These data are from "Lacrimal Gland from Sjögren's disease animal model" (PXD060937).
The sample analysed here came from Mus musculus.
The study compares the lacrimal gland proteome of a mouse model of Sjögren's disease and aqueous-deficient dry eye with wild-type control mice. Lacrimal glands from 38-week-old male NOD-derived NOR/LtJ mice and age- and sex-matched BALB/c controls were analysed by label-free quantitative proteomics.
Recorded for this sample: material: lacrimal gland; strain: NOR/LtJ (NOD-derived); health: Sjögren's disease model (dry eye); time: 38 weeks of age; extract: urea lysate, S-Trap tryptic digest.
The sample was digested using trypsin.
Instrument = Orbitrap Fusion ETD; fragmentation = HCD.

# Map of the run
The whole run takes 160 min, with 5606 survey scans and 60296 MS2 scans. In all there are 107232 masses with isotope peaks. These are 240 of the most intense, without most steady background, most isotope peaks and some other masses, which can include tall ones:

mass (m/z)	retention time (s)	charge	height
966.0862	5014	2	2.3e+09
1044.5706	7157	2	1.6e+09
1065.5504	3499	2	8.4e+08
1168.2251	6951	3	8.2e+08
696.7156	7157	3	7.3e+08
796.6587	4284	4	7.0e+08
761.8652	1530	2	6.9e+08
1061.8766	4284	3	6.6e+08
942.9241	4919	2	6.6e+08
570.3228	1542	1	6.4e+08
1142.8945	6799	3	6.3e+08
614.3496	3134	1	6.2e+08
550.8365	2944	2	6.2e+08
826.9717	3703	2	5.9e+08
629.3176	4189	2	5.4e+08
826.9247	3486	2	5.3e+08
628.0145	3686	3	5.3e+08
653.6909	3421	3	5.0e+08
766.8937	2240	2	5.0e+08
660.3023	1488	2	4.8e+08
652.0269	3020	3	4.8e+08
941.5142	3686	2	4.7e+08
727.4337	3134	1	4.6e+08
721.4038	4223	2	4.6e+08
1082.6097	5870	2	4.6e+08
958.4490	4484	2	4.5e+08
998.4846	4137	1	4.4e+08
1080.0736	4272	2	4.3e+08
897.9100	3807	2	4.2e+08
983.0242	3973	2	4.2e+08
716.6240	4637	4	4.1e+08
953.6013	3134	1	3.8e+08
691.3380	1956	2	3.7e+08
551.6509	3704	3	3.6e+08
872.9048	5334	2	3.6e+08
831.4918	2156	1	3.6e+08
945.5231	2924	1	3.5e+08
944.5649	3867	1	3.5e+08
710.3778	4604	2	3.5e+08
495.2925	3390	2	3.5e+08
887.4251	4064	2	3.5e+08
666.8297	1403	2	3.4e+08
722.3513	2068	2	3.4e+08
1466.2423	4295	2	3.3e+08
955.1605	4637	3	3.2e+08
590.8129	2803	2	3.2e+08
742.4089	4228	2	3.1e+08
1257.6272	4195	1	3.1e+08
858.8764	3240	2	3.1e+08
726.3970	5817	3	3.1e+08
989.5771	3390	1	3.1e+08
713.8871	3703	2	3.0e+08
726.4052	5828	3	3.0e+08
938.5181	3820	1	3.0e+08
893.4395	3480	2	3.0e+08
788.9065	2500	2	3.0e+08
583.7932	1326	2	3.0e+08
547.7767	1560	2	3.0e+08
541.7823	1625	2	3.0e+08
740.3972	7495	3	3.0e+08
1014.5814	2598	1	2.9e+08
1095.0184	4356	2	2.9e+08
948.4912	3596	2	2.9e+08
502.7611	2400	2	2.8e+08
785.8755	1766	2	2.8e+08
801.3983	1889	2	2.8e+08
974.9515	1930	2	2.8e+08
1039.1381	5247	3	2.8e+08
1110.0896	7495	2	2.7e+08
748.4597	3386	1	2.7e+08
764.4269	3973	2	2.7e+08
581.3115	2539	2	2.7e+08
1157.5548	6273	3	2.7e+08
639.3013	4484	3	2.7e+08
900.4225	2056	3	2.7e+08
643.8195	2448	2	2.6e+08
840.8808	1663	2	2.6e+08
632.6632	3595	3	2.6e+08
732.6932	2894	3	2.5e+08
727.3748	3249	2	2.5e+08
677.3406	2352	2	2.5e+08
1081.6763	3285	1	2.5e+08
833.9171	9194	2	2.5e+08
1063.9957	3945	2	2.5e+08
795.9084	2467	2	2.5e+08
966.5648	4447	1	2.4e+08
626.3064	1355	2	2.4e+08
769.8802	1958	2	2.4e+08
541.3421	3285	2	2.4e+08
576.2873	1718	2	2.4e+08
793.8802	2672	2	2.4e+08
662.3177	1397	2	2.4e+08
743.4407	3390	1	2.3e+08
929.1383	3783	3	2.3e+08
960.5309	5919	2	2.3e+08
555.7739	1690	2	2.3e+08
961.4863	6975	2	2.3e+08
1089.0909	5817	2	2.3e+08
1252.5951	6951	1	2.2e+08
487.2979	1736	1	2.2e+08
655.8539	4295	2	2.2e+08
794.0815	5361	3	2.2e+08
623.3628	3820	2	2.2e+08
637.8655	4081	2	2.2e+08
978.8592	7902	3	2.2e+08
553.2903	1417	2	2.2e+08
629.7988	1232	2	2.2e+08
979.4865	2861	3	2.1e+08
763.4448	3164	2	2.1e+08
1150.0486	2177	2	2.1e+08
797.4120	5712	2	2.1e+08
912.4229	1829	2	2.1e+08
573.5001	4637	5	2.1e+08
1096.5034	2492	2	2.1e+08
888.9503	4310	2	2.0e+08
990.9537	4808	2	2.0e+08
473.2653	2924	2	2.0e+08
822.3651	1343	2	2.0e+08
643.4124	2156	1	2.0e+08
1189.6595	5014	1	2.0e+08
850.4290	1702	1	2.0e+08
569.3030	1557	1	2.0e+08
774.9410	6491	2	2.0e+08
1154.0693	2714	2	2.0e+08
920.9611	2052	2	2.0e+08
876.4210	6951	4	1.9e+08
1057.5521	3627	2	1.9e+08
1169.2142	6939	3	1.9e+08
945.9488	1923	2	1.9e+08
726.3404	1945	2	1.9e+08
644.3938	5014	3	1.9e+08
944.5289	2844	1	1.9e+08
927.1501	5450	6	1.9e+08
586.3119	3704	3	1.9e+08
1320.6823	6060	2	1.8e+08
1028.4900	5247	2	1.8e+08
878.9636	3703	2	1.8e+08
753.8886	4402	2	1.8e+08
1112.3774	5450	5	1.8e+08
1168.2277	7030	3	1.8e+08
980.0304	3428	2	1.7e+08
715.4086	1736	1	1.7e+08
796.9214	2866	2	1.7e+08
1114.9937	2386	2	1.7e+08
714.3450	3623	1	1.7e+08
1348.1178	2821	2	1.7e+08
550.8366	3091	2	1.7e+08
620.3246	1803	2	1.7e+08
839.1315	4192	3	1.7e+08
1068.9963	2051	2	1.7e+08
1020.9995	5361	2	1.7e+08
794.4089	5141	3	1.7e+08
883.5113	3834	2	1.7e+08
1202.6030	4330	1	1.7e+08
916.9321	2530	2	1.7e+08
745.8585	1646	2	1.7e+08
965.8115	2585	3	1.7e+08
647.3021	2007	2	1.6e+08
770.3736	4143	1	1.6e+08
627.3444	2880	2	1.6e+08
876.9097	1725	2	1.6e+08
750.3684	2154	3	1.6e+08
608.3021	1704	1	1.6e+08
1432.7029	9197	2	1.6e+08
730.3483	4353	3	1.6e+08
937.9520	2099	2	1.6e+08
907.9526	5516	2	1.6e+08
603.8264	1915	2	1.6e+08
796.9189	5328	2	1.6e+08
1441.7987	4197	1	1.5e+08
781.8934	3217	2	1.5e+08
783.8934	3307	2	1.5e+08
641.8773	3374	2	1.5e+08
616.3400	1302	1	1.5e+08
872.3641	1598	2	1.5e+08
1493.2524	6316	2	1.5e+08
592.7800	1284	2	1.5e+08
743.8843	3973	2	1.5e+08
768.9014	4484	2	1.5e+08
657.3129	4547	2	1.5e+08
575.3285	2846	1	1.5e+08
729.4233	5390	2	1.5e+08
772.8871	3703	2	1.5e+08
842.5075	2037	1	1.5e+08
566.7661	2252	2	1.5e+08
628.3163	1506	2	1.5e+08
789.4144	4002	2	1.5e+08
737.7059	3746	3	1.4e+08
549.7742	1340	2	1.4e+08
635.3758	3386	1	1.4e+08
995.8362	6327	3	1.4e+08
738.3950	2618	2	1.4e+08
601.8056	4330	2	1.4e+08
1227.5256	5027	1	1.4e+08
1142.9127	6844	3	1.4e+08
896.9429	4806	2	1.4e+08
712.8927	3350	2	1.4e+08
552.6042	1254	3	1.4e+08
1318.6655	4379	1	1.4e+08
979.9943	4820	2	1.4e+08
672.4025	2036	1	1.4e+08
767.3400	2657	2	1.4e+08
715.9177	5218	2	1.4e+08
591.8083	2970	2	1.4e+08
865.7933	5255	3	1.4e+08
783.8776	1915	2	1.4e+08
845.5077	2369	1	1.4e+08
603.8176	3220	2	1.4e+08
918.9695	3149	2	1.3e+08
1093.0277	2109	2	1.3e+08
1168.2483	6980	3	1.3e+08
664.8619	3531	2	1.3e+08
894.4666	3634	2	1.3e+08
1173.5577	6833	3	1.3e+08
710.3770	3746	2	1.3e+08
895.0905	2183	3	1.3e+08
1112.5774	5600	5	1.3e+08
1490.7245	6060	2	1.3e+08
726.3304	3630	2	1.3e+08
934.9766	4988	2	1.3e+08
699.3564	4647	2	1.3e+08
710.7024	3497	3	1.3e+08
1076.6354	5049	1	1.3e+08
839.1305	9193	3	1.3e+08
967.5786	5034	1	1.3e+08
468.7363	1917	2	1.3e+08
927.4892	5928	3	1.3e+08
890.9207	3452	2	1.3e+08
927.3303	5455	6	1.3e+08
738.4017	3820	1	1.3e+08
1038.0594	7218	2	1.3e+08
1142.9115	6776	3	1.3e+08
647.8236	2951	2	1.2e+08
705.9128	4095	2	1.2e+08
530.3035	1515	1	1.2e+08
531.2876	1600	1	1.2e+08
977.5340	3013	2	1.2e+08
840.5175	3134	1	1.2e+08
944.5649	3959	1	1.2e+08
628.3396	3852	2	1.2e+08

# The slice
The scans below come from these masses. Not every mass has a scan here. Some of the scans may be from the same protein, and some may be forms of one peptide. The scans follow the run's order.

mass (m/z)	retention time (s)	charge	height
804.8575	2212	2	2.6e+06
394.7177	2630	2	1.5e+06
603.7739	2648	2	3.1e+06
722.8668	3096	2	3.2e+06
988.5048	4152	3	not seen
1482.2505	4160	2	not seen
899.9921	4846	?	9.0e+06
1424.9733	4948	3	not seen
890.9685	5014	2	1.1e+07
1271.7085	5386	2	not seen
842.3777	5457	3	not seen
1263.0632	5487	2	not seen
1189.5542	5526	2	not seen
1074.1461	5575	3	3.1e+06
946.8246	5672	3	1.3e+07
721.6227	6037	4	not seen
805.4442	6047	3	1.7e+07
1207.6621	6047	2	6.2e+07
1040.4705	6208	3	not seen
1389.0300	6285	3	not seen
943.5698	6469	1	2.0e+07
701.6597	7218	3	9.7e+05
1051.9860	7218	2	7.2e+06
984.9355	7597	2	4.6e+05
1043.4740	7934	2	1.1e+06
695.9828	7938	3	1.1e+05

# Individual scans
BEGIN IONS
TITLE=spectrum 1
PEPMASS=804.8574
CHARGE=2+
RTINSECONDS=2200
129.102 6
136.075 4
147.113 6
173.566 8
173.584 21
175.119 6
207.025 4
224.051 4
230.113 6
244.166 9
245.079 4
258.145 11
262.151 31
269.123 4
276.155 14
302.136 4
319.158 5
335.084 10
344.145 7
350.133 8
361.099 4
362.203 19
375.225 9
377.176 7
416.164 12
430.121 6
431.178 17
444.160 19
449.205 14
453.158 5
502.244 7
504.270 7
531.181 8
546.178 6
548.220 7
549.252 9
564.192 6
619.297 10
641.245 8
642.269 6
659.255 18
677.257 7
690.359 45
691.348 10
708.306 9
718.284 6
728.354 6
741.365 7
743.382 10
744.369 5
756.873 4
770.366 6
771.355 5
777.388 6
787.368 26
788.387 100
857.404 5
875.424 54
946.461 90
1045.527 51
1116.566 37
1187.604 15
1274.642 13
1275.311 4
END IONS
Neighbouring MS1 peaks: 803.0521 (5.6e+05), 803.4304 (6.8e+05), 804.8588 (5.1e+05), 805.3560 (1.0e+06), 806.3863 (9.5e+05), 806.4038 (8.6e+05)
Interpreted peaks: 175.119 is y1 +R; 262.151 is y2 +S; 377.176 is y3 +D; 788.387 is y8; 875.424 is y9 +S; 946.461 is y10 +A; 1045.527 is y11 +V; 1116.566 is y12 +A; 1187.604 is y13 +A; 1274.642 is y14 +S; 207.025 is b2 +C(mmts)G; 335.084 is b3 +Q; 564.192 is b6 +SAA; 771.355 is y8-NH3; 857.404 is y9-H2O; 546.178 is b6-H2O; 230.113 is internal SAA; 258.145 is internal VAS
Assignment: C(mmts)GQSAAVASPGGSIDSR
P(correct): 0.99
Protein: Filamin-A (Flna, Q8BTM8)

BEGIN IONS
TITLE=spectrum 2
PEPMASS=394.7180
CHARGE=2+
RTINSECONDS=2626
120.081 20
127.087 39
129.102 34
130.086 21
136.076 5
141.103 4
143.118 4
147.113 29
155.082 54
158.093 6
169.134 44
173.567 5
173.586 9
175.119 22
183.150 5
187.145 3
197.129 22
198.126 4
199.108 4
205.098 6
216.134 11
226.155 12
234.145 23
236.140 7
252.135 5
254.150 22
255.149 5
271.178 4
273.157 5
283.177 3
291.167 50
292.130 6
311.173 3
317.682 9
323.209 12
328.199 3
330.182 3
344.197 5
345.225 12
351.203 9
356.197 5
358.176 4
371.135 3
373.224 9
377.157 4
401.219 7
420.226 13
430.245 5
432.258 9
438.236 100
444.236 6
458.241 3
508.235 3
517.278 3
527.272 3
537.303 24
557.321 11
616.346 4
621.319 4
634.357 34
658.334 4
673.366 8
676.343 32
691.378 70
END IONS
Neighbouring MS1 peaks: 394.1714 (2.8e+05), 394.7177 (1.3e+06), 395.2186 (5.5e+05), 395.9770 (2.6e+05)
Interpreted peaks: 147.113 is y1 +K; 234.145 is y2 +S; 291.167 is y3 +G; 438.236 is y4 +F; 537.303 is y5 +V; 634.357 is y6 +P; 317.682 is y6 2+; 691.378 is y7 +G; 155.082 is b2 +PG; 252.135 is b3 +P; 351.203 is b4 +V; 129.102 is y1-H2O; 130.086 is y1-NH3; 216.134 is y2-H2O; 273.157 is y3-H2O; 420.226 is y4-H2O; 616.346 is y6-H2O; 673.366 is y7-H2O; 127.087 is a2; 323.209 is a4; 169.134 is internal PV-CO; 197.129 is internal PV; 205.098 is internal FG; 254.150 is internal GPV; 292.130 is internal FGS; 344.197 is internal PVF; 401.219 is internal GPVF; 120.081 is immonium F
Assignment: PGPVFGSK
P(correct): 0.99
Protein: Vesicular integral-membrane protein VIP36 (Lman2, Q9DBH5)

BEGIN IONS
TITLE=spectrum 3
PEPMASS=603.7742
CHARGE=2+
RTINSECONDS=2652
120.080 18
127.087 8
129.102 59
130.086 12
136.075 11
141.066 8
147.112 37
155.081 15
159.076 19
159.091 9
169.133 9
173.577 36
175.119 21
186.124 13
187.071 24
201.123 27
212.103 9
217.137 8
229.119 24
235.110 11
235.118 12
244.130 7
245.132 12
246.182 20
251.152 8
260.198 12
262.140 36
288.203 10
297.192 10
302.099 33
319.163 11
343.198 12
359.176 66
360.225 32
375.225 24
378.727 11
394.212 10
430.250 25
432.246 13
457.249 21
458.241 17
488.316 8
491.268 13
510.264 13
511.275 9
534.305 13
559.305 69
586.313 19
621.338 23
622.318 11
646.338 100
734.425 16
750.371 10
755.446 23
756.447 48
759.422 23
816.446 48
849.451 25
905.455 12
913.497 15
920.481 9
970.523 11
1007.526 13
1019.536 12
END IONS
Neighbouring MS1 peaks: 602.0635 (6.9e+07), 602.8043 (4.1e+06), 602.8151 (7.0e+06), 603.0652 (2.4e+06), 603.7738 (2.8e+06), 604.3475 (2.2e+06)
Interpreted peaks: 175.119 is y1 +R; 559.305 is y5; 646.338 is y6 +S; 759.422 is y7 +L; 816.446 is y8 +G; 913.497 is y9 +P; 457.249 is y9 2+; 970.523 is y10 +G; 212.103 is internal GPG
Assignment: C(mmts)SGPGLSPGMVR
P(correct): 0.99
Protein: Filamin-A (Flna, Q8BTM8)

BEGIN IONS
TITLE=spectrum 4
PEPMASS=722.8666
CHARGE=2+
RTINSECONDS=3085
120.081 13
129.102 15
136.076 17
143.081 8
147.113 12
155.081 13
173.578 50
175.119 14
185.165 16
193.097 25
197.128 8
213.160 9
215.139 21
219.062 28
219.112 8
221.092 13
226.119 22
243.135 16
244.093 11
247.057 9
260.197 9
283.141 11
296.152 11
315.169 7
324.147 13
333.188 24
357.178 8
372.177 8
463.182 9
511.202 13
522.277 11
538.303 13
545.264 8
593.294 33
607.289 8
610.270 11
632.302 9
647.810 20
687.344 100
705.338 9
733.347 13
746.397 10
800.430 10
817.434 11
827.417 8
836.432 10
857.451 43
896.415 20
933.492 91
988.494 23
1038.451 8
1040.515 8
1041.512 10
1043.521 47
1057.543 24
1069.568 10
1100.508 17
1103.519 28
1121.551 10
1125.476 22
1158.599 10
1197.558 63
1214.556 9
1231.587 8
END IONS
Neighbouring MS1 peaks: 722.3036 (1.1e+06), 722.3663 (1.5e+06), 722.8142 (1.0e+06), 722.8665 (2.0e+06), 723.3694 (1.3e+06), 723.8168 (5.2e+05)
Interpreted peaks: 147.113 is y1 +K; 511.202 is y4 +QSC(mmts); 610.270 is y5 +V; 836.432 is y7 +LL; 933.492 is y8 +P; 1158.599 is y10 +PQ; 687.344 is y13 2+ +SAG; 129.102 is y1-H2O; 705.338 is y6-H2O; 1043.521 is y9-H2O; 522.277 is y9-H2O 2+; 226.119 is internal AGP; 283.141 is internal GPQ; 315.169 is internal VQS
Assignment: ASAGPQPLLVQSC(mmts)K
P(correct): 0.90
Protein: Talin-1 (Tln1, P26039)
Probably mixed in: VLQDMGLPTGAEGR/2 at m/z 722.37, with 175.119 is y1; 213.160 is b2; 800.430 is y8; 857.451 is y9; 988.494 is y10; 1103.519 is y11

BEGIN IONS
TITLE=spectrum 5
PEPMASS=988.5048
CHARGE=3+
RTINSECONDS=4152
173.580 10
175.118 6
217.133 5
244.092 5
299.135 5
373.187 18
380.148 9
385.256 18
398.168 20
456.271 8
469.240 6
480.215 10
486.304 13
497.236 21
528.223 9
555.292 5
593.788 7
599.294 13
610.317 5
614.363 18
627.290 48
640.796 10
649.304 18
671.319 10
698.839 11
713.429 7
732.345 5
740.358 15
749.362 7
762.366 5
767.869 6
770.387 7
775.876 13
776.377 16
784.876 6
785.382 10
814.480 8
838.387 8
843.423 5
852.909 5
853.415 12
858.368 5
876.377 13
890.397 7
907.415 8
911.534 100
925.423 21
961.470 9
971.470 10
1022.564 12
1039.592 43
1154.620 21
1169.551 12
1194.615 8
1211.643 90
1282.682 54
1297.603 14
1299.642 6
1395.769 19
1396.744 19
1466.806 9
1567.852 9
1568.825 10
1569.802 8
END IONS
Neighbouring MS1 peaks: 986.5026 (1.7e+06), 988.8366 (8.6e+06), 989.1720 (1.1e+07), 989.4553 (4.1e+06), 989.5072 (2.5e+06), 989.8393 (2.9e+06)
Interpreted peaks: 175.118 is y1 +R; 385.256 is y3 +PL; 486.304 is y4 +T; 614.363 is y5 +Q; 713.429 is y6 +V; 814.480 is y7 +T; 911.534 is y8 +P; 456.271 is y8 2+; 1039.592 is y9 +Q; 1154.620 is y10 +D; 1211.643 is y11 +G; 1282.682 is y12 +A; 1395.769 is y13 +L; 1466.806 is y14 +A; 1567.852 is y15 +T; 528.223 is b5; 627.290 is b6 +V; 838.387 is b8 +PN; 925.423 is b9 +S; 1169.551 is b11 +PF; 1297.603 is b12 +Q; 649.304 is b12 2+; 698.839 is b13 2+ +V; 749.362 is b14 2+ +T; 784.876 is b15 2+ +A; 1022.564 is y9-NH3; 1194.615 is y11-NH3; 907.415 is b9-H2O; 640.796 is b12-NH3 2+; 740.358 is b14-H2O 2+; 775.876 is b15-H2O 2+; 599.294 is a6; 244.092 is internal DQ; 299.135 is internal PNS; 373.187 is internal PFQ; 398.168 is internal GDQP; 671.319 is internal PNSPFQ; 776.377 is b15-H2O 2+ iso1; 785.382 is b15 2+ iso1
Assignment: FGGEHVPNSPFQVTALAGDQPTVQTPLR
P(correct): 0.99
Protein: Filamin-A (Flna, Q8BTM8)

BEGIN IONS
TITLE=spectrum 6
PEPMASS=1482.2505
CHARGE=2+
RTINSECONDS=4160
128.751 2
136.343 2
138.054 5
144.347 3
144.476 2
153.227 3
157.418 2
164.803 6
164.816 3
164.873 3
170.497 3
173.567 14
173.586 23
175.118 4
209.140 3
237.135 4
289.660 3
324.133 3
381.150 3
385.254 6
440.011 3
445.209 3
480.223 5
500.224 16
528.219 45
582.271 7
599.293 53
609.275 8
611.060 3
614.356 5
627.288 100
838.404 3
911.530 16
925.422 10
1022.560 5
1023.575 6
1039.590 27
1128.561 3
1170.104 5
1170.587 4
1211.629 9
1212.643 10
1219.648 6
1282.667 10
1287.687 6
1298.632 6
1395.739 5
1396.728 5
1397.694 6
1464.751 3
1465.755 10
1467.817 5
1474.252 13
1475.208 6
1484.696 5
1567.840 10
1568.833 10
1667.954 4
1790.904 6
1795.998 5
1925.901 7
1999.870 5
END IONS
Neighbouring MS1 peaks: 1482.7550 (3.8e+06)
The same neutral mass as scan 5, in a different charge state and at about the same time. Recurring here: that scan's y3, y5, y8, y9, y11, y12, y13 and y15.
Interpreted peaks: 175.118 is y1 +R; 385.254 is y3 +PL; 614.356 is y5 +QT; 911.530 is y8 +PTV; 1039.590 is y9 +Q; 1211.629 is y11 +GD; 1282.667 is y12 +A; 1395.739 is y13 +L; 1567.840 is y15 +TA; 528.219 is b5; 627.288 is b6 +V; 925.422 is b9 +PNS; 1022.560 is y9-NH3; 609.275 is b6-H2O; 500.224 is a5; 599.293 is a6; 209.140 is internal HV-CO; 237.135 is internal HV; 381.150 is internal GGEH; 1212.643 is y11 iso1; 1568.833 is y15 iso1
Assignment: FGGEHVPNSPFQVTALAGDQPTVQTPLR
P(correct): 0.90
Protein: Filamin-A (Flna, Q8BTM8)

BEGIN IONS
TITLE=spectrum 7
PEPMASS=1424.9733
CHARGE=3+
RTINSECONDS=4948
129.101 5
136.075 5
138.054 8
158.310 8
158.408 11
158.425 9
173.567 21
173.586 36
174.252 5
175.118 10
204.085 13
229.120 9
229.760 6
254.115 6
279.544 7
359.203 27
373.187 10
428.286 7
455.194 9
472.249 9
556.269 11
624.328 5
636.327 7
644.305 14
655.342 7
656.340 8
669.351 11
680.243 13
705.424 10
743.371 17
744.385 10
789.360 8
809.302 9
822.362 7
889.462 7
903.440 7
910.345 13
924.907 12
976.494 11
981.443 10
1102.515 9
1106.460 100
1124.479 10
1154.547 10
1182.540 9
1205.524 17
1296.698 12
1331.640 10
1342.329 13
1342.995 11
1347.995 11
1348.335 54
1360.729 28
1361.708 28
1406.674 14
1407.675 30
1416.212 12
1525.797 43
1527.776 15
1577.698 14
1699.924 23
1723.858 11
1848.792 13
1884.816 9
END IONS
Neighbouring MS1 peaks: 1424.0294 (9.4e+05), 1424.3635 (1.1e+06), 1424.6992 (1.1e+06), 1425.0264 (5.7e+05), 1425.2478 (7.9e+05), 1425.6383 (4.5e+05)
Interpreted peaks: 175.118 is y1 +R; 359.203 is y3 +PS; 680.243 is y6 +GC(mmts)D; 809.302 is y7 +E; 910.345 is y8 +T; 1106.460 is y10 +PV; 1205.524 is y11 +V; 1577.698 is y14 +PFQ; 789.360 is y14 2+; 1848.792 is y17 +PSS; 924.907 is y17 2+; 229.120 is b2 +VE; 373.187 is internal PFQ; 644.305 is internal PSSPFQ; 136.075 is immonium Y
Assignment: VEYTPYEEGVHSVDVTYDGSPVPSSPFQVPVTEGC(mmts)DPSR with an M+1 precursor
P(correct): 0.90
Protein: Filamin-A (Flna, Q8BTM8)

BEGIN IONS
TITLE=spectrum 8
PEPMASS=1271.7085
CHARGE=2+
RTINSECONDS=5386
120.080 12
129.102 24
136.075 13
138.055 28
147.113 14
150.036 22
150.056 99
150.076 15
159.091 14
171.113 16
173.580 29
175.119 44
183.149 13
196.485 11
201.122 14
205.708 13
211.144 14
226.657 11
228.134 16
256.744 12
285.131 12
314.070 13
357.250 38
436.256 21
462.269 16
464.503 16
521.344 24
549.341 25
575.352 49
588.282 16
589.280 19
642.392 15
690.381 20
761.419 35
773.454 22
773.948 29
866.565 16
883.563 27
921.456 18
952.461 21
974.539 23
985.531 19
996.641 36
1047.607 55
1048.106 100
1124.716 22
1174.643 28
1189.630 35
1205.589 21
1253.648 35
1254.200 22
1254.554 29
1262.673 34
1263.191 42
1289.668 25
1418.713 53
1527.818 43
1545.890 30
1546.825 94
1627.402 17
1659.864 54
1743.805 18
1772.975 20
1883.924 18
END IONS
Interpreted peaks: 175.119 is y1 +R; 462.269 is y4 +SSL; 575.352 is y5 +L; 690.381 is y6 +D; 761.419 is y7 +A; 974.539 is y9 +NV; 1174.643 is y11 +SL; 1289.668 is y12 +D; 1418.713 is y13 +E; 1659.864 is y15 +LQ; 883.563 is b8; 996.641 is b9 +L; 1124.716 is b10 +Q; 1263.191 is precursor-NH3 2+
Assignment: KIISLSQLLQEDSLNVADLSSLR
P(correct): 0.99
Protein: Proteasome activator complex subunit 2 (Psme2, P97372)

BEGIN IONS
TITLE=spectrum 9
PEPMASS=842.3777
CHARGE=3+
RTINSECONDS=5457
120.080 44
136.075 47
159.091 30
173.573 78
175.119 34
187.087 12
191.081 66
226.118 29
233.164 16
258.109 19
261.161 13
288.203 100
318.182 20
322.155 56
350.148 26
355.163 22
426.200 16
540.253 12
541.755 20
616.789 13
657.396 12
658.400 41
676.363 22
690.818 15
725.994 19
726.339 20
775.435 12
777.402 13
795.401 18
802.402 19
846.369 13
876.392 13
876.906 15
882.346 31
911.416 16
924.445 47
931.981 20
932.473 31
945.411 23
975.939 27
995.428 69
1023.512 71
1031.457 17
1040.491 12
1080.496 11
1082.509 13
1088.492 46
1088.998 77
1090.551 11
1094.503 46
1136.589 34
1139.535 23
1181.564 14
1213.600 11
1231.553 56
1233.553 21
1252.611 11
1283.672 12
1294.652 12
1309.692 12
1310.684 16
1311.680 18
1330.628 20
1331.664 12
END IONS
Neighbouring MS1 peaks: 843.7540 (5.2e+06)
Interpreted peaks: 175.119 is y1 +R; 288.203 is y2 +I; 882.346 is y7; 995.428 is y8 +L; 1094.503 is y9 +V; 1231.553 is y10 +H; 1330.628 is y11 +V; 911.416 is y16 2+; 975.939 is y17 2+ +E; 1088.492 is y19 2+ +PQ; 725.994 is y19 3+; 350.148 is b2 +YW; 1031.457 is y18-NH3 2+; 945.411 is b16-NH3 2+; 322.155 is a2; 258.109 is internal EAG; 355.163 is internal PQE; 426.200 is internal PQEA; 136.075 is immonium Y; 159.091 is immonium W; 1088.998 is y19 2+ iso1
Assignment: YWPQEAGEYAVHVLC(mmts)NSEDIR
P(correct): 0.99
Protein: Filamin-A (Flna, Q8BTM8)

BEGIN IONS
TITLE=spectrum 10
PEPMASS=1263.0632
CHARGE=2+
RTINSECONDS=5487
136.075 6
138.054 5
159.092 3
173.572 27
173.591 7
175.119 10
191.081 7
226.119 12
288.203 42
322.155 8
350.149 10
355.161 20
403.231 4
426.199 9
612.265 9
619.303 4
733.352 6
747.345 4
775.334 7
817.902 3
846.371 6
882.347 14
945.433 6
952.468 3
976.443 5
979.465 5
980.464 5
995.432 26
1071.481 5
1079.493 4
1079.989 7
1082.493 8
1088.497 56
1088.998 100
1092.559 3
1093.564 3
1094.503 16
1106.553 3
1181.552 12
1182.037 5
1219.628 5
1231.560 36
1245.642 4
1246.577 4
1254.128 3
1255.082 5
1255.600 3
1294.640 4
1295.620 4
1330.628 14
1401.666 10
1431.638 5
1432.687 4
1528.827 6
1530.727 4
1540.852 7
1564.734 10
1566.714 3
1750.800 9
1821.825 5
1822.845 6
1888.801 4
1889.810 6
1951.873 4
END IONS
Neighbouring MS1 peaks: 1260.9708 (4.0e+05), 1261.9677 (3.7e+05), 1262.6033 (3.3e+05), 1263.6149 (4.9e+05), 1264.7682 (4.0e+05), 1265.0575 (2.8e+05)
Same neutral mass as scan 9, in a different charge state and at about the same time. The peaks in common include scan 9's y1, y2, y7, y8, y9, y10, y11 and y19 2+.
Interpreted peaks: 175.119 is y1 +R; 288.203 is y2 +I; 403.231 is y3 +D; 619.303 is y5 +SE; 733.352 is y6 +N; 882.347 is y7 +C(mmts); 995.432 is y8 +L; 1094.503 is y9 +V; 1231.560 is y10 +H; 1330.628 is y11 +V; 1401.666 is y12 +A; 1564.734 is y13 +Y; 1750.800 is y15 +GE; 1821.825 is y16 +A; 1088.497 is y19 2+ +PQE; 1181.552 is y20 2+ +W; 350.149 is b2 +YW; 775.334 is b6; 1431.638 is b12; 1530.727 is b13 +V; 1079.493 is y19-H2O 2+; 1079.989 is y19-NH3 2+; 1888.801 is b16-H2O; 1889.810 is b16-NH3; 322.155 is a2; 747.345 is a6; 226.119 is internal PQ; 355.161 is internal PQE; 426.199 is internal PQEA; 612.265 is internal PQEAGE; 136.075 is immonium Y; 159.092 is immonium W; 1088.998 is y19 2+ iso1
Assignment: YWPQEAGEYAVHVLC(mmts)NSEDIR
P(correct): 0.99
Protein: Filamin-A (Flna, Q8BTM8)

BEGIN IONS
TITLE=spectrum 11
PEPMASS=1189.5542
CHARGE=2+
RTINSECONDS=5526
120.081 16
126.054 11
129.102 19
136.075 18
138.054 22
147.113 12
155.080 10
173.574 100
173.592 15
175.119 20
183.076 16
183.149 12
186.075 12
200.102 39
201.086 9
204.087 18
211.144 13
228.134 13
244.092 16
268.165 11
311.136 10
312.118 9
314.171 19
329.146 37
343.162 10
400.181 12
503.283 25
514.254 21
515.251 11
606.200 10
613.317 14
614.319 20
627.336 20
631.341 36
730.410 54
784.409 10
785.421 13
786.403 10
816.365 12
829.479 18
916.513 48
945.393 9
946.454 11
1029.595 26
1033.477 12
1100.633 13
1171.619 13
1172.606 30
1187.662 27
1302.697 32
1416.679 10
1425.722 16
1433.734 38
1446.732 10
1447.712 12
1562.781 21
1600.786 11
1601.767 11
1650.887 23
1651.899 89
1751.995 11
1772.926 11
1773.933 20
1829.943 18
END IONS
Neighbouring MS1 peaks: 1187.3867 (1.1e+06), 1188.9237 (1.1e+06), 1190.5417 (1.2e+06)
Interpreted peaks: 147.113 is y1 +K; 503.283 is y4 +NLE; 631.341 is y5 +Q; 730.410 is y6 +V; 829.479 is y7 +V; 916.513 is y8 +S; 1029.595 is y9 +L; 1100.633 is y10 +A; 1187.662 is y11 +S; 1302.697 is y12 +D; 1433.734 is y13 +M; 1562.781 is y14 +E; 1772.926 is y16 +PL; 1829.943 is y17 +G; 200.102 is b2 +AQ; 329.146 is b3 +E; 400.181 is b4 +A; 606.200 is b6 +C(mmts)G; 129.102 is y1-H2O; 614.319 is y5-NH3; 183.076 is b2-NH3; 311.136 is b3-H2O; 312.118 is b3-NH3; 155.080 is internal GP; 183.149 is internal PL-CO; 201.086 is internal EA; 211.144 is internal PL; 228.134 is internal VQ; 268.165 is internal GPL; 1773.933 is y16 iso1
Assignment: AQEAC(mmts)GPLEMDSALSVVQNLEK
P(correct): 0.99
Protein: Talin-1 (Tln1, P26039)

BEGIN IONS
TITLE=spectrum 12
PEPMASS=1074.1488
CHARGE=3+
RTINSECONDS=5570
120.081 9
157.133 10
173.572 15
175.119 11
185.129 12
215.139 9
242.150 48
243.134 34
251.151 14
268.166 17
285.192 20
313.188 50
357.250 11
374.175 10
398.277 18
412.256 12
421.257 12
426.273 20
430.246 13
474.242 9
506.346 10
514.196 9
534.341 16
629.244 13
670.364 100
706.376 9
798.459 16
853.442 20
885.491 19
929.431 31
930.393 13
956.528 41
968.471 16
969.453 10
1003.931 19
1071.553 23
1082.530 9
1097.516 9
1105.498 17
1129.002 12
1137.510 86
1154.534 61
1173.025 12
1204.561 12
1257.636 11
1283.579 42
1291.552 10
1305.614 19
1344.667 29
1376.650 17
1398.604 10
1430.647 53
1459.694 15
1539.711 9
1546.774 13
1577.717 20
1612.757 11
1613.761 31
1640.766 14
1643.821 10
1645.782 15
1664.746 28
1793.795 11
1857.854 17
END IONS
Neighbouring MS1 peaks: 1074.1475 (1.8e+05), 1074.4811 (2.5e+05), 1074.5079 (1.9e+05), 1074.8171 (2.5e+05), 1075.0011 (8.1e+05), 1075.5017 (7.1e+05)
Interpreted peaks: 175.119 is y1 +R; 474.242 is y4 +NNA; 670.364 is y6 +PV; 798.459 is y7 +K; 885.491 is y8 +S; 956.528 is y9 +A; 1071.553 is y10 +D; 1257.636 is y11 +W; 1344.667 is y12 +S; 1459.694 is y13 +D; 1645.782 is y14 +W; 1857.854 is y16 +PD; 929.431 is y16 2+; 1003.931 is y17 2+ +C(mmts); 1137.510 is y20 2+ +PGL; 1173.025 is y21 2+ +A; 185.129 is b2 +AL; 242.150 is b3 +G; 313.188 is b4 +A; 426.273 is b5 +L; 1129.002 is y20-NH3 2+; 157.133 is a2; 285.192 is a4; 398.277 is a5; 268.166 is internal PGL; 412.256 is internal SKPV; 514.196 is internal PDWD; 629.244 is internal PGLC(mmts)PD
Assignment: ALGALVDSC(mmts)APGLC(mmts)PDWDSWDASKPVNNAR
P(correct): 0.99
Protein: Filamin-A (Flna, Q8BTM8)
Probably mixed in: IEIESFFEGEDFSETLTR/2 at m/z 1075.00, with 243.134 is b2; 706.376 is y6; 853.442 is y7; 968.471 is y8; 1097.516 is y9; 1154.534 is y10; 1283.579 is y11; 1430.647 is y12; 1577.717 is y13; 1664.746 is y14; 1793.795 is y15

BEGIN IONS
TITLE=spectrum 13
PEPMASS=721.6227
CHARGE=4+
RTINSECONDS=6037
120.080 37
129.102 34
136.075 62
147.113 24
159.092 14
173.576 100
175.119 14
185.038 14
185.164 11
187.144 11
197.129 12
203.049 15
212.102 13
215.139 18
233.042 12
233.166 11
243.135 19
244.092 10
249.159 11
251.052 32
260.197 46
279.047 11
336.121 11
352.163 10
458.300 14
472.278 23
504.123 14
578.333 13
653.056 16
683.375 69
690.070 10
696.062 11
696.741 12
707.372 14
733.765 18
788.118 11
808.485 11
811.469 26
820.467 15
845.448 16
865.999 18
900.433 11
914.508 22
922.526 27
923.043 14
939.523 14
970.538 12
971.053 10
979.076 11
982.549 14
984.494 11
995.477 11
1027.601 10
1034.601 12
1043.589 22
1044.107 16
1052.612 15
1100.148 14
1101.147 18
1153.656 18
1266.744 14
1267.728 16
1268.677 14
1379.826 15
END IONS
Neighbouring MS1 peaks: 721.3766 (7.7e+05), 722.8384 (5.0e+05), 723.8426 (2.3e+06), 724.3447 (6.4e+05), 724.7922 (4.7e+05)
Interpreted peaks: 147.113 is y1 +K; 260.197 is y2 +L; 472.278 is y4 +PD; 683.375 is y6 +PN; 811.469 is y7 +K; 939.523 is y8 +Q; 1052.612 is y9 +L; 1153.656 is y10 +T; 1266.744 is y11 +L; 1379.826 is y12 +L; 808.485 is y14 2+ +HV; 865.999 is y15 2+ +D; 922.526 is y16 2+ +L; 979.076 is y17 2+ +L; 653.056 is y17 3+; 1043.589 is y18 2+ +E; 696.062 is y18 3+; 1100.148 is y19 2+ +L; 733.765 is y19 3+; 788.118 is y20 3+ +Y; 279.047 is b2 +EC(mmts); 129.102 is y1-H2O; 1034.601 is y9-H2O; 504.123 is b5-H2O; 251.052 is a2; 187.144 is internal LT-CO; 197.129 is internal LT-H2O; 212.102 is internal PN; 215.139 is internal LT; 243.135 is internal LE; 244.092 is internal AN(deam)G; 336.121 is internal N(deam)GY; 352.163 is internal DHV; 136.075 is immonium Y
Assignment: EC(mmts)AN(deam)GYLELLDHVLLTLQKPNPDLK
P(correct): 0.75
Runners-up: EC(mmts)ANGYLELLDHVLLTLQKPNPDLK with an M+1 precursor (0.15)
The extra dalton could be deamidation or an isotope peak.
Protein: Talin-1 (Tln1, P26039)

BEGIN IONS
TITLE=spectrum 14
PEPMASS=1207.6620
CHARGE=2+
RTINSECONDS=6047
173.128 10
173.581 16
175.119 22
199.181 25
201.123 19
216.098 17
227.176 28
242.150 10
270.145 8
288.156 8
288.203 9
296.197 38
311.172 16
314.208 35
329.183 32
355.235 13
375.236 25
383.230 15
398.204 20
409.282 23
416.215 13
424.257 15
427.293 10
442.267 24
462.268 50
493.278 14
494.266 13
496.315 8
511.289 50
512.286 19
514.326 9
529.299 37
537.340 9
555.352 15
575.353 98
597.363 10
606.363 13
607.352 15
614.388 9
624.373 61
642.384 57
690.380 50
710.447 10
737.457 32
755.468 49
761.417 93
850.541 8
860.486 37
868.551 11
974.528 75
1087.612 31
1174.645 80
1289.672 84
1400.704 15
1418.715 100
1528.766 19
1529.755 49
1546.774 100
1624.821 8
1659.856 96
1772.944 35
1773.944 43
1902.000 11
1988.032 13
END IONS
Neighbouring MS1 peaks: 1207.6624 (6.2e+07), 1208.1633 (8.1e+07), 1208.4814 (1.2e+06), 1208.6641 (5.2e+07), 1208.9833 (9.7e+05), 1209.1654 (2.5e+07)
Against scan 8, the neutral mass is about 128.09 Da lighter. The peaks in common include scan 8's y5, y6, y7, y9, y11, y12, y13 and y15. Moved by the same mass: that scan's b8 to 755.468 (b7 here), b9 to 868.551 (b8 here).
Interpreted peaks: 175.119 is y1 +R; 288.203 is y2 +L; 375.236 is y3 +S; 462.268 is y4 +S; 575.353 is y5 +L; 690.380 is y6 +D; 761.417 is y7 +A; 860.486 is y8 +V; 974.528 is y9 +N; 1087.612 is y10 +L; 1174.645 is y11 +S; 1289.672 is y12 +D; 1418.715 is y13 +E; 1546.774 is y14 +Q; 1659.856 is y15 +L; 1772.944 is y16 +L; 1988.032 is y18 +SQ; 227.176 is b2 +II; 314.208 is b3 +S; 427.293 is b4 +L; 514.326 is b5 +S; 642.384 is b6 +Q; 755.468 is b7 +L; 868.551 is b8 +L; 1400.704 is y13-H2O; 1528.766 is y14-H2O; 1529.755 is y14-NH3; 296.197 is b3-H2O; 409.282 is b4-H2O; 496.315 is b5-H2O; 624.373 is b6-H2O; 737.457 is b7-H2O; 850.541 is b8-H2O; 199.181 is a2; 614.388 is a6; 173.128 is internal IS-CO; 201.123 is internal IS; 216.098 is internal SQ; 242.150 is internal QL; 270.145 is internal SLS-H2O; 288.156 is internal SLS; 311.172 is internal LSQ-H2O; 329.183 is internal LSQ; 355.235 is internal QLL; 416.215 is internal SLSQ; 442.267 is internal LSQL; 1773.944 is y16 iso1
Assignment: IISLSQLLQEDSLNVADLSSLR
P(correct): 0.99
Protein: Proteasome activator complex subunit 2 (Psme2, P97372)

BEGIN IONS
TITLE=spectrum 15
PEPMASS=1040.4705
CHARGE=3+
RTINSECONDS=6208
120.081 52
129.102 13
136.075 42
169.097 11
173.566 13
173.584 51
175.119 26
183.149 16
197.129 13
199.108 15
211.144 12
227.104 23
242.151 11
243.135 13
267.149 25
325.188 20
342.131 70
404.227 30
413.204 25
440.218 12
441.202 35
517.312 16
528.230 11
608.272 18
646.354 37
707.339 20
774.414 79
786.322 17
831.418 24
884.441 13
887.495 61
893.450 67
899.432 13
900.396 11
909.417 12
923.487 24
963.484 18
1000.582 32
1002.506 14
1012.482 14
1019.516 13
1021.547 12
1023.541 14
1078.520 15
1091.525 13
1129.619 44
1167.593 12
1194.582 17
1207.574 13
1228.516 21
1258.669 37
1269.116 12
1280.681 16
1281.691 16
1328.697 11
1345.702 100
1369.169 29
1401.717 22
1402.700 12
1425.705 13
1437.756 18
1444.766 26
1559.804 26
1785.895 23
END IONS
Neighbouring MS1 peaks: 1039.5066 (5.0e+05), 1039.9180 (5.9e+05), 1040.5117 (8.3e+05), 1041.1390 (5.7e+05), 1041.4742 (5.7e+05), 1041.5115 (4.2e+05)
Interpreted peaks: 608.272 is y5; 707.339 is y6 +V; 1228.516 is y11; 243.135 is b2 +EL; 923.487 is b8; 129.102 is y1-H2O; 120.081 is immonium F; 136.075 is immonium Y
Assignment: ELLENPVQPINDMSYFGC(mmts)LDSVMENSK with an M+1 precursor
P(correct): 0.60
Protein: Talin-1 (Tln1, P26039), if the peptide is right

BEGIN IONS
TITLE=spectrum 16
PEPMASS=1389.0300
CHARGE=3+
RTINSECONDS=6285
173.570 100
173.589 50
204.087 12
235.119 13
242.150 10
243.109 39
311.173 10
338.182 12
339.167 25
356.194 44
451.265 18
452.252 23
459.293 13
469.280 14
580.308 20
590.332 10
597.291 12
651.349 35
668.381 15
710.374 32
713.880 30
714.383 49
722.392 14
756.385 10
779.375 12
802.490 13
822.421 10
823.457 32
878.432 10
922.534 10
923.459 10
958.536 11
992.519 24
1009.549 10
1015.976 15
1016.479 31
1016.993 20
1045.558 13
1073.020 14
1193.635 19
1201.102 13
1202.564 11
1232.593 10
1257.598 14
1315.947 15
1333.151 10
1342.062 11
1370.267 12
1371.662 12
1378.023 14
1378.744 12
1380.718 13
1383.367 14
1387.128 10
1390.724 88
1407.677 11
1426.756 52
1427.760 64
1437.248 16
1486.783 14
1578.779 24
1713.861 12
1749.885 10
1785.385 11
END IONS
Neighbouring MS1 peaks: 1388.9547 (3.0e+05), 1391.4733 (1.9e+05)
Interpreted peaks: 459.293 is y4; 590.332 is y5 +M; 802.490 is y7 +VL; 1193.635 is y10 +FQ(deam)D; 1427.760 is y12 +PH; 714.383 is y12 2+; 822.421 is y14 2+ +TD; 923.459 is y16 2+ +SD; 1016.479 is y18 2+ +GE; 1073.020 is y19 2+ +I; 1201.102 is y21 2+ +QQ; 1257.598 is y22 2+ +L; 1578.779 is y29 2+; 1713.861 is y32 2+ +GNV; 243.109 is b2 +QN; 356.194 is b3 +L; 469.280 is b4 +L; 668.381 is b6 +QA; 1009.549 is b10; 338.182 is b3-H2O; 339.167 is b3-NH3; 451.265 is b4-H2O; 452.252 is b4-NH3; 580.308 is b5-NH3; 651.349 is b6-NH3; 722.392 is b7-NH3; 992.519 is b10-NH3; 1383.367 is precursor-NH3 3+; 235.119 is internal PH; 242.150 is internal LQ
Assignment: QNLLQAAGNVGQASGELLQQIGESDTDPHFQ(deam)DVLMQLAK
P(correct): 0.85
Protein: Talin-1 (Tln1, P26039)

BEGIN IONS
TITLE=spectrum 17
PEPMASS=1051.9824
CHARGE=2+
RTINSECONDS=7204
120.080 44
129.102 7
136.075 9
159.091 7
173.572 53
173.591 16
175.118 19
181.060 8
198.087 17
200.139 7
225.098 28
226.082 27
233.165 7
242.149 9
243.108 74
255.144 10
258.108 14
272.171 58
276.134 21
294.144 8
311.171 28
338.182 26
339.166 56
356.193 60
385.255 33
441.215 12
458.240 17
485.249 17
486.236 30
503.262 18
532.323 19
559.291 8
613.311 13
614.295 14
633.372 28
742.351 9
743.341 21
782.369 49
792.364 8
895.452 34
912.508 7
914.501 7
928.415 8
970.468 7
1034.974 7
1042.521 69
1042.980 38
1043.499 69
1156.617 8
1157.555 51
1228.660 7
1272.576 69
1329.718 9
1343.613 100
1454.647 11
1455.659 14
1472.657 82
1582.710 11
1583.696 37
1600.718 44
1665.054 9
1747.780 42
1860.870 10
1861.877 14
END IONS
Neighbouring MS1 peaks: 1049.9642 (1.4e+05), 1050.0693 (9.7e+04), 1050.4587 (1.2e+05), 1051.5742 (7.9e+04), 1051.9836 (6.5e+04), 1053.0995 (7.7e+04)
Interpreted peaks: 175.118 is y1 +R; 272.171 is y2 +P; 385.255 is y3 +L; 532.323 is y4 +F; 633.372 is y5 +T; 782.369 is y6 +C(mmts); 895.452 is y7 +L; 1042.521 is y8 +F; 1157.555 is y9 +D; 1272.576 is y10 +D; 1343.613 is y11 +A; 1472.657 is y12 +E; 1600.718 is y13 +Q; 1747.780 is y14 +F; 1860.870 is y15 +L; 243.108 is b2 +QN; 356.193 is b3 +L; 503.262 is b4 +F; 255.144 is y2-NH3; 1454.647 is y12-H2O; 1582.710 is y13-H2O; 1583.696 is y13-NH3; 225.098 is b2-H2O; 226.082 is b2-NH3; 338.182 is b3-H2O; 339.166 is b3-NH3; 485.249 is b4-H2O; 486.236 is b4-NH3; 613.311 is b5-H2O; 614.295 is b5-NH3; 742.351 is b6-H2O; 743.341 is b6-NH3; 928.415 is b8-H2O; 1042.980 is precursor-H2O 2+; 258.108 is internal QE; 276.134 is internal FQ; 120.080 is immonium F; 1455.659 is y12-H2O iso1; 1861.877 is y15 iso1
Assignment: QNLFQEADDFLC(mmts)TFLPR
P(correct): 0.99
Protein: Proteasome activator complex subunit 2 (Psme2, P97372)

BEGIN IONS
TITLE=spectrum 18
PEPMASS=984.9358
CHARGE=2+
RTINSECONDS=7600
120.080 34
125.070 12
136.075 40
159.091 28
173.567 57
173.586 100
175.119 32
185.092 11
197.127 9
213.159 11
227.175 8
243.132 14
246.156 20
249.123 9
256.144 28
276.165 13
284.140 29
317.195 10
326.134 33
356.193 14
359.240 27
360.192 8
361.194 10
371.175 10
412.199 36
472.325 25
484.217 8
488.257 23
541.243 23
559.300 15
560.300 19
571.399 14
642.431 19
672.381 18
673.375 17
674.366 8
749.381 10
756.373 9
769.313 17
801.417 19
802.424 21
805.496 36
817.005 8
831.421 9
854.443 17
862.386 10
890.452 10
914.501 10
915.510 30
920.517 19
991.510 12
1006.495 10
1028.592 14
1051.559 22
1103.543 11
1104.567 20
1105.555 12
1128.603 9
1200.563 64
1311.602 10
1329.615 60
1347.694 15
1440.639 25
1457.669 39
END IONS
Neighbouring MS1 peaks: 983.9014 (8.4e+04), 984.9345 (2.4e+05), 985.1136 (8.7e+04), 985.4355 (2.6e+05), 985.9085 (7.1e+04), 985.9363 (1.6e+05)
Interpreted peaks: 175.119 is y1 +R; 246.156 is y2 +A; 359.240 is y3 +L; 472.325 is y4 +I; 571.399 is y5 +V; 642.431 is y6 +A; 805.496 is y7 +Y; 920.517 is y8 +D; 1051.559 is y9 +M; 1200.563 is y10 +C(mmts); 1329.615 is y11 +E; 1457.669 is y12 +Q; 326.134 is b3 +(ac)-ADP; 769.313 is b6 +WQE; 1311.602 is y11-H2O; 1440.639 is y12-NH3; 862.386 is y14-NH3 2+; 213.159 is internal VI; 227.175 is internal IL; 256.144 is internal PW-CO; 284.140 is internal PW; 412.199 is internal PWQ; 541.243 is internal PWQE; 136.075 is immonium Y; 159.091 is immonium W
Assignment: (ac)-ADPWQEC(mmts)MDYAVILAR
P(correct): 0.99
Protein: Inositol monophosphatase 1 (Impa1, O55023)
Probably mixed in: VGAGAPVYM(ox)AAVLEYLTAEILELAGNAAR/3 at m/z 983.85, with 317.195 is y3; 356.193 is b5; 488.257 is y5; 672.381 is y7; 801.417 is y8; 914.501 is y9

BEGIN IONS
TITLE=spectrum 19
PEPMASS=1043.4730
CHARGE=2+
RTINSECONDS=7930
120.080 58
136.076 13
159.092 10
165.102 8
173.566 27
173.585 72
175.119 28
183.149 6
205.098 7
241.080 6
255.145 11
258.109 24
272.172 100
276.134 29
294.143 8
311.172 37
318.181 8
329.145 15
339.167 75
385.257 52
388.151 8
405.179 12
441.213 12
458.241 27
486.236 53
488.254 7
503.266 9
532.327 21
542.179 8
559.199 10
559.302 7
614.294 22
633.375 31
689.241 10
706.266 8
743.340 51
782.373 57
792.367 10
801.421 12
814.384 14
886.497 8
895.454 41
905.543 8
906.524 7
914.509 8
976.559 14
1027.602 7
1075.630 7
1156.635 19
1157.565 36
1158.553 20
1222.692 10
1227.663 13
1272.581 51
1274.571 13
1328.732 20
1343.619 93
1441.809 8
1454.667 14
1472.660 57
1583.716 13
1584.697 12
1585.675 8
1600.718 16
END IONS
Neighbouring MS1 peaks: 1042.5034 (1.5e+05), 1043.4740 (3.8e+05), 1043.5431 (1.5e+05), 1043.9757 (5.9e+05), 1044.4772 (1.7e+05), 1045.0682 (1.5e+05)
Compared with scan 17, this peptide measures about 17.02 Da lighter. The peaks in common include scan 17's y5, y6, y7, y9, y10, y11, y12 and y13. Shifted by that mass: scan 17's b3 to 339.167, b4 to 486.236.
Interpreted peaks: 175.119 is y1 +R; 272.172 is y2 +P; 385.257 is y3 +L; 532.327 is y4 +F; 633.375 is y5 +T; 782.373 is y6 +C(mmts); 895.454 is y7 +L; 1157.565 is y9 +DF; 1272.581 is y10 +D; 1343.619 is y11 +A; 1472.660 is y12 +E; 1600.718 is y13 +Q; 339.167 is b3 +(pyro)-QNL; 486.236 is b4 +F; 614.294 is b5 +Q; 743.340 is b6 +E; 814.384 is b7 +A; 255.145 is y2-NH3; 1454.667 is y12-H2O; 311.172 is a3; 458.241 is a4; 258.109 is internal QE; 276.134 is internal FQ; 329.145 is internal QEA; 405.179 is internal FQE; 503.266 is internal NLFQ; 120.080 is immonium F
Assignment: (pyro)-QNLFQEADDFLC(mmts)TFLPR
P(correct): 0.99
Protein: Proteasome activator complex subunit 2 (Psme2, P97372)

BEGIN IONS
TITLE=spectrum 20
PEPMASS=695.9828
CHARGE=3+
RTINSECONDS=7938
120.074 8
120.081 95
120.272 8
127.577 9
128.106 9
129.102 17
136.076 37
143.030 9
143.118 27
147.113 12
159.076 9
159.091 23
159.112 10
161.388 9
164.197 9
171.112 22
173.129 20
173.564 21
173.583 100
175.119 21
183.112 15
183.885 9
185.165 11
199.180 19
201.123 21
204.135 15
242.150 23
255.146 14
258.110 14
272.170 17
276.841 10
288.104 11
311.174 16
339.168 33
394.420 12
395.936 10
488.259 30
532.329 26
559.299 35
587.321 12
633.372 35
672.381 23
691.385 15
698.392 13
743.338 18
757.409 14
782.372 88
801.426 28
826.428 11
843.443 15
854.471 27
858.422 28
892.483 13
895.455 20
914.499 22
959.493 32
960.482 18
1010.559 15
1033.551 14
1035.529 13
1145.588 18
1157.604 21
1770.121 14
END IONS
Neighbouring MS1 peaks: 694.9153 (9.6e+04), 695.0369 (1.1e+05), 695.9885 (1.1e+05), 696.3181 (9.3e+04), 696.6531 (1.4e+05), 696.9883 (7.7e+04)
The same neutral mass as scan 19, at another charge and at about the same time. Shared peaks include that scan's b3, b6, y1, y2, y4, y5, y6 and y7.
Interpreted peaks: 175.119 is y1 +R; 272.170 is y2 +P; 532.329 is y4 +FL; 633.372 is y5 +T; 782.372 is y6 +C(mmts); 895.455 is y7 +L; 339.168 is b3 +(pyro)-QNL; 743.338 is b6 +FQE; 255.146 is y2-NH3; 311.174 is a3; 120.081 is immonium F
Assignment: (pyro)-QNLFQEADDFLC(mmts)TFLPR
P(correct): 0.99
Protein: Proteasome activator complex subunit 2 (Psme2, P97372)

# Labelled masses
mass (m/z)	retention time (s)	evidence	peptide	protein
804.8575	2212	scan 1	C(mmts)GQSAAVASPGGSIDSR	Flna
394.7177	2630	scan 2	PGPVFGSK	Lman2
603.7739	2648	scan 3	C(mmts)SGPGLSPGMVR	Flna
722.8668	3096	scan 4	ASAGPQPLLVQSC(mmts)K	Tln1
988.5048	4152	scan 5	FGGEHVPNSPFQVTALAGDQPTVQTPLR	Flna
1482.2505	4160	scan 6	FGGEHVPNSPFQVTALAGDQPTVQTPLR	Flna
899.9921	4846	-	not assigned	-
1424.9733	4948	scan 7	VEYTPYEEGVHSVDVTYDGSPVPSSPFQVPVTEGC(mmts)DPSR with an M+1 precursor	Flna
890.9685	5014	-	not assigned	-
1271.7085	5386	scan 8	KIISLSQLLQEDSLNVADLSSLR	Psme2
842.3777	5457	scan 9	YWPQEAGEYAVHVLC(mmts)NSEDIR	Flna
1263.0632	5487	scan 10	YWPQEAGEYAVHVLC(mmts)NSEDIR	Flna
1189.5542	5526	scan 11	AQEAC(mmts)GPLEMDSALSVVQNLEK	Tln1
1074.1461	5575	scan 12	ALGALVDSC(mmts)APGLC(mmts)PDWDSWDASKPVNNAR	Flna
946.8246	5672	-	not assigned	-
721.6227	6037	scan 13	EC(mmts)AN(deam)GYLELLDHVLLTLQKPNPDLK (uncertain)	Tln1
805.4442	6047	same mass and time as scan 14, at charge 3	IISLSQLLQEDSLNVADLSSLR	Psme2
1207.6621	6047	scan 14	IISLSQLLQEDSLNVADLSSLR	Psme2
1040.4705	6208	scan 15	ELLENPVQPINDMSYFGC(mmts)LDSVMENSK with an M+1 precursor (uncertain)	Tln1, if the peptide is right
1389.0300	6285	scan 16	QNLLQAAGNVGQASGELLQQIGESDTDPHFQ(deam)DVLMQLAK	Tln1
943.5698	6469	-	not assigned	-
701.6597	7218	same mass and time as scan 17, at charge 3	QNLFQEADDFLC(mmts)TFLPR	Psme2
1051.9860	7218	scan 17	QNLFQEADDFLC(mmts)TFLPR	Psme2
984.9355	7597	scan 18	(ac)-ADPWQEC(mmts)MDYAVILAR	Impa1
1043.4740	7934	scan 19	(pyro)-QNLFQEADDFLC(mmts)TFLPR	Psme2
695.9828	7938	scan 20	(pyro)-QNLFQEADDFLC(mmts)TFLPR	Psme2

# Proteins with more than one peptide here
- Scans 1, 3, 5, 6, 7, 9, 10 and 12: 6 peptides of Filamin-A (Flna, Q8BTM8). These scans cover residues 8-24, 197-226, 635-655, 1319-1357, 1453-1464 and 1726-1753 of its 2647 residues.
- Scans 4, 11, 13 and 16: 4 peptides of Talin-1 (Tln1, P26039). These scans cover residues 635-673, 944-957, 1041-1062 and 2242-2266 of its 2541 residues. Scan 15 may belong here too.
- Scans 8, 14, 17, 19 and 20: 3 peptides of Proteasome activator complex subunit 2 (Psme2, P97372). These scans cover residues 22-61 of its 239 residues.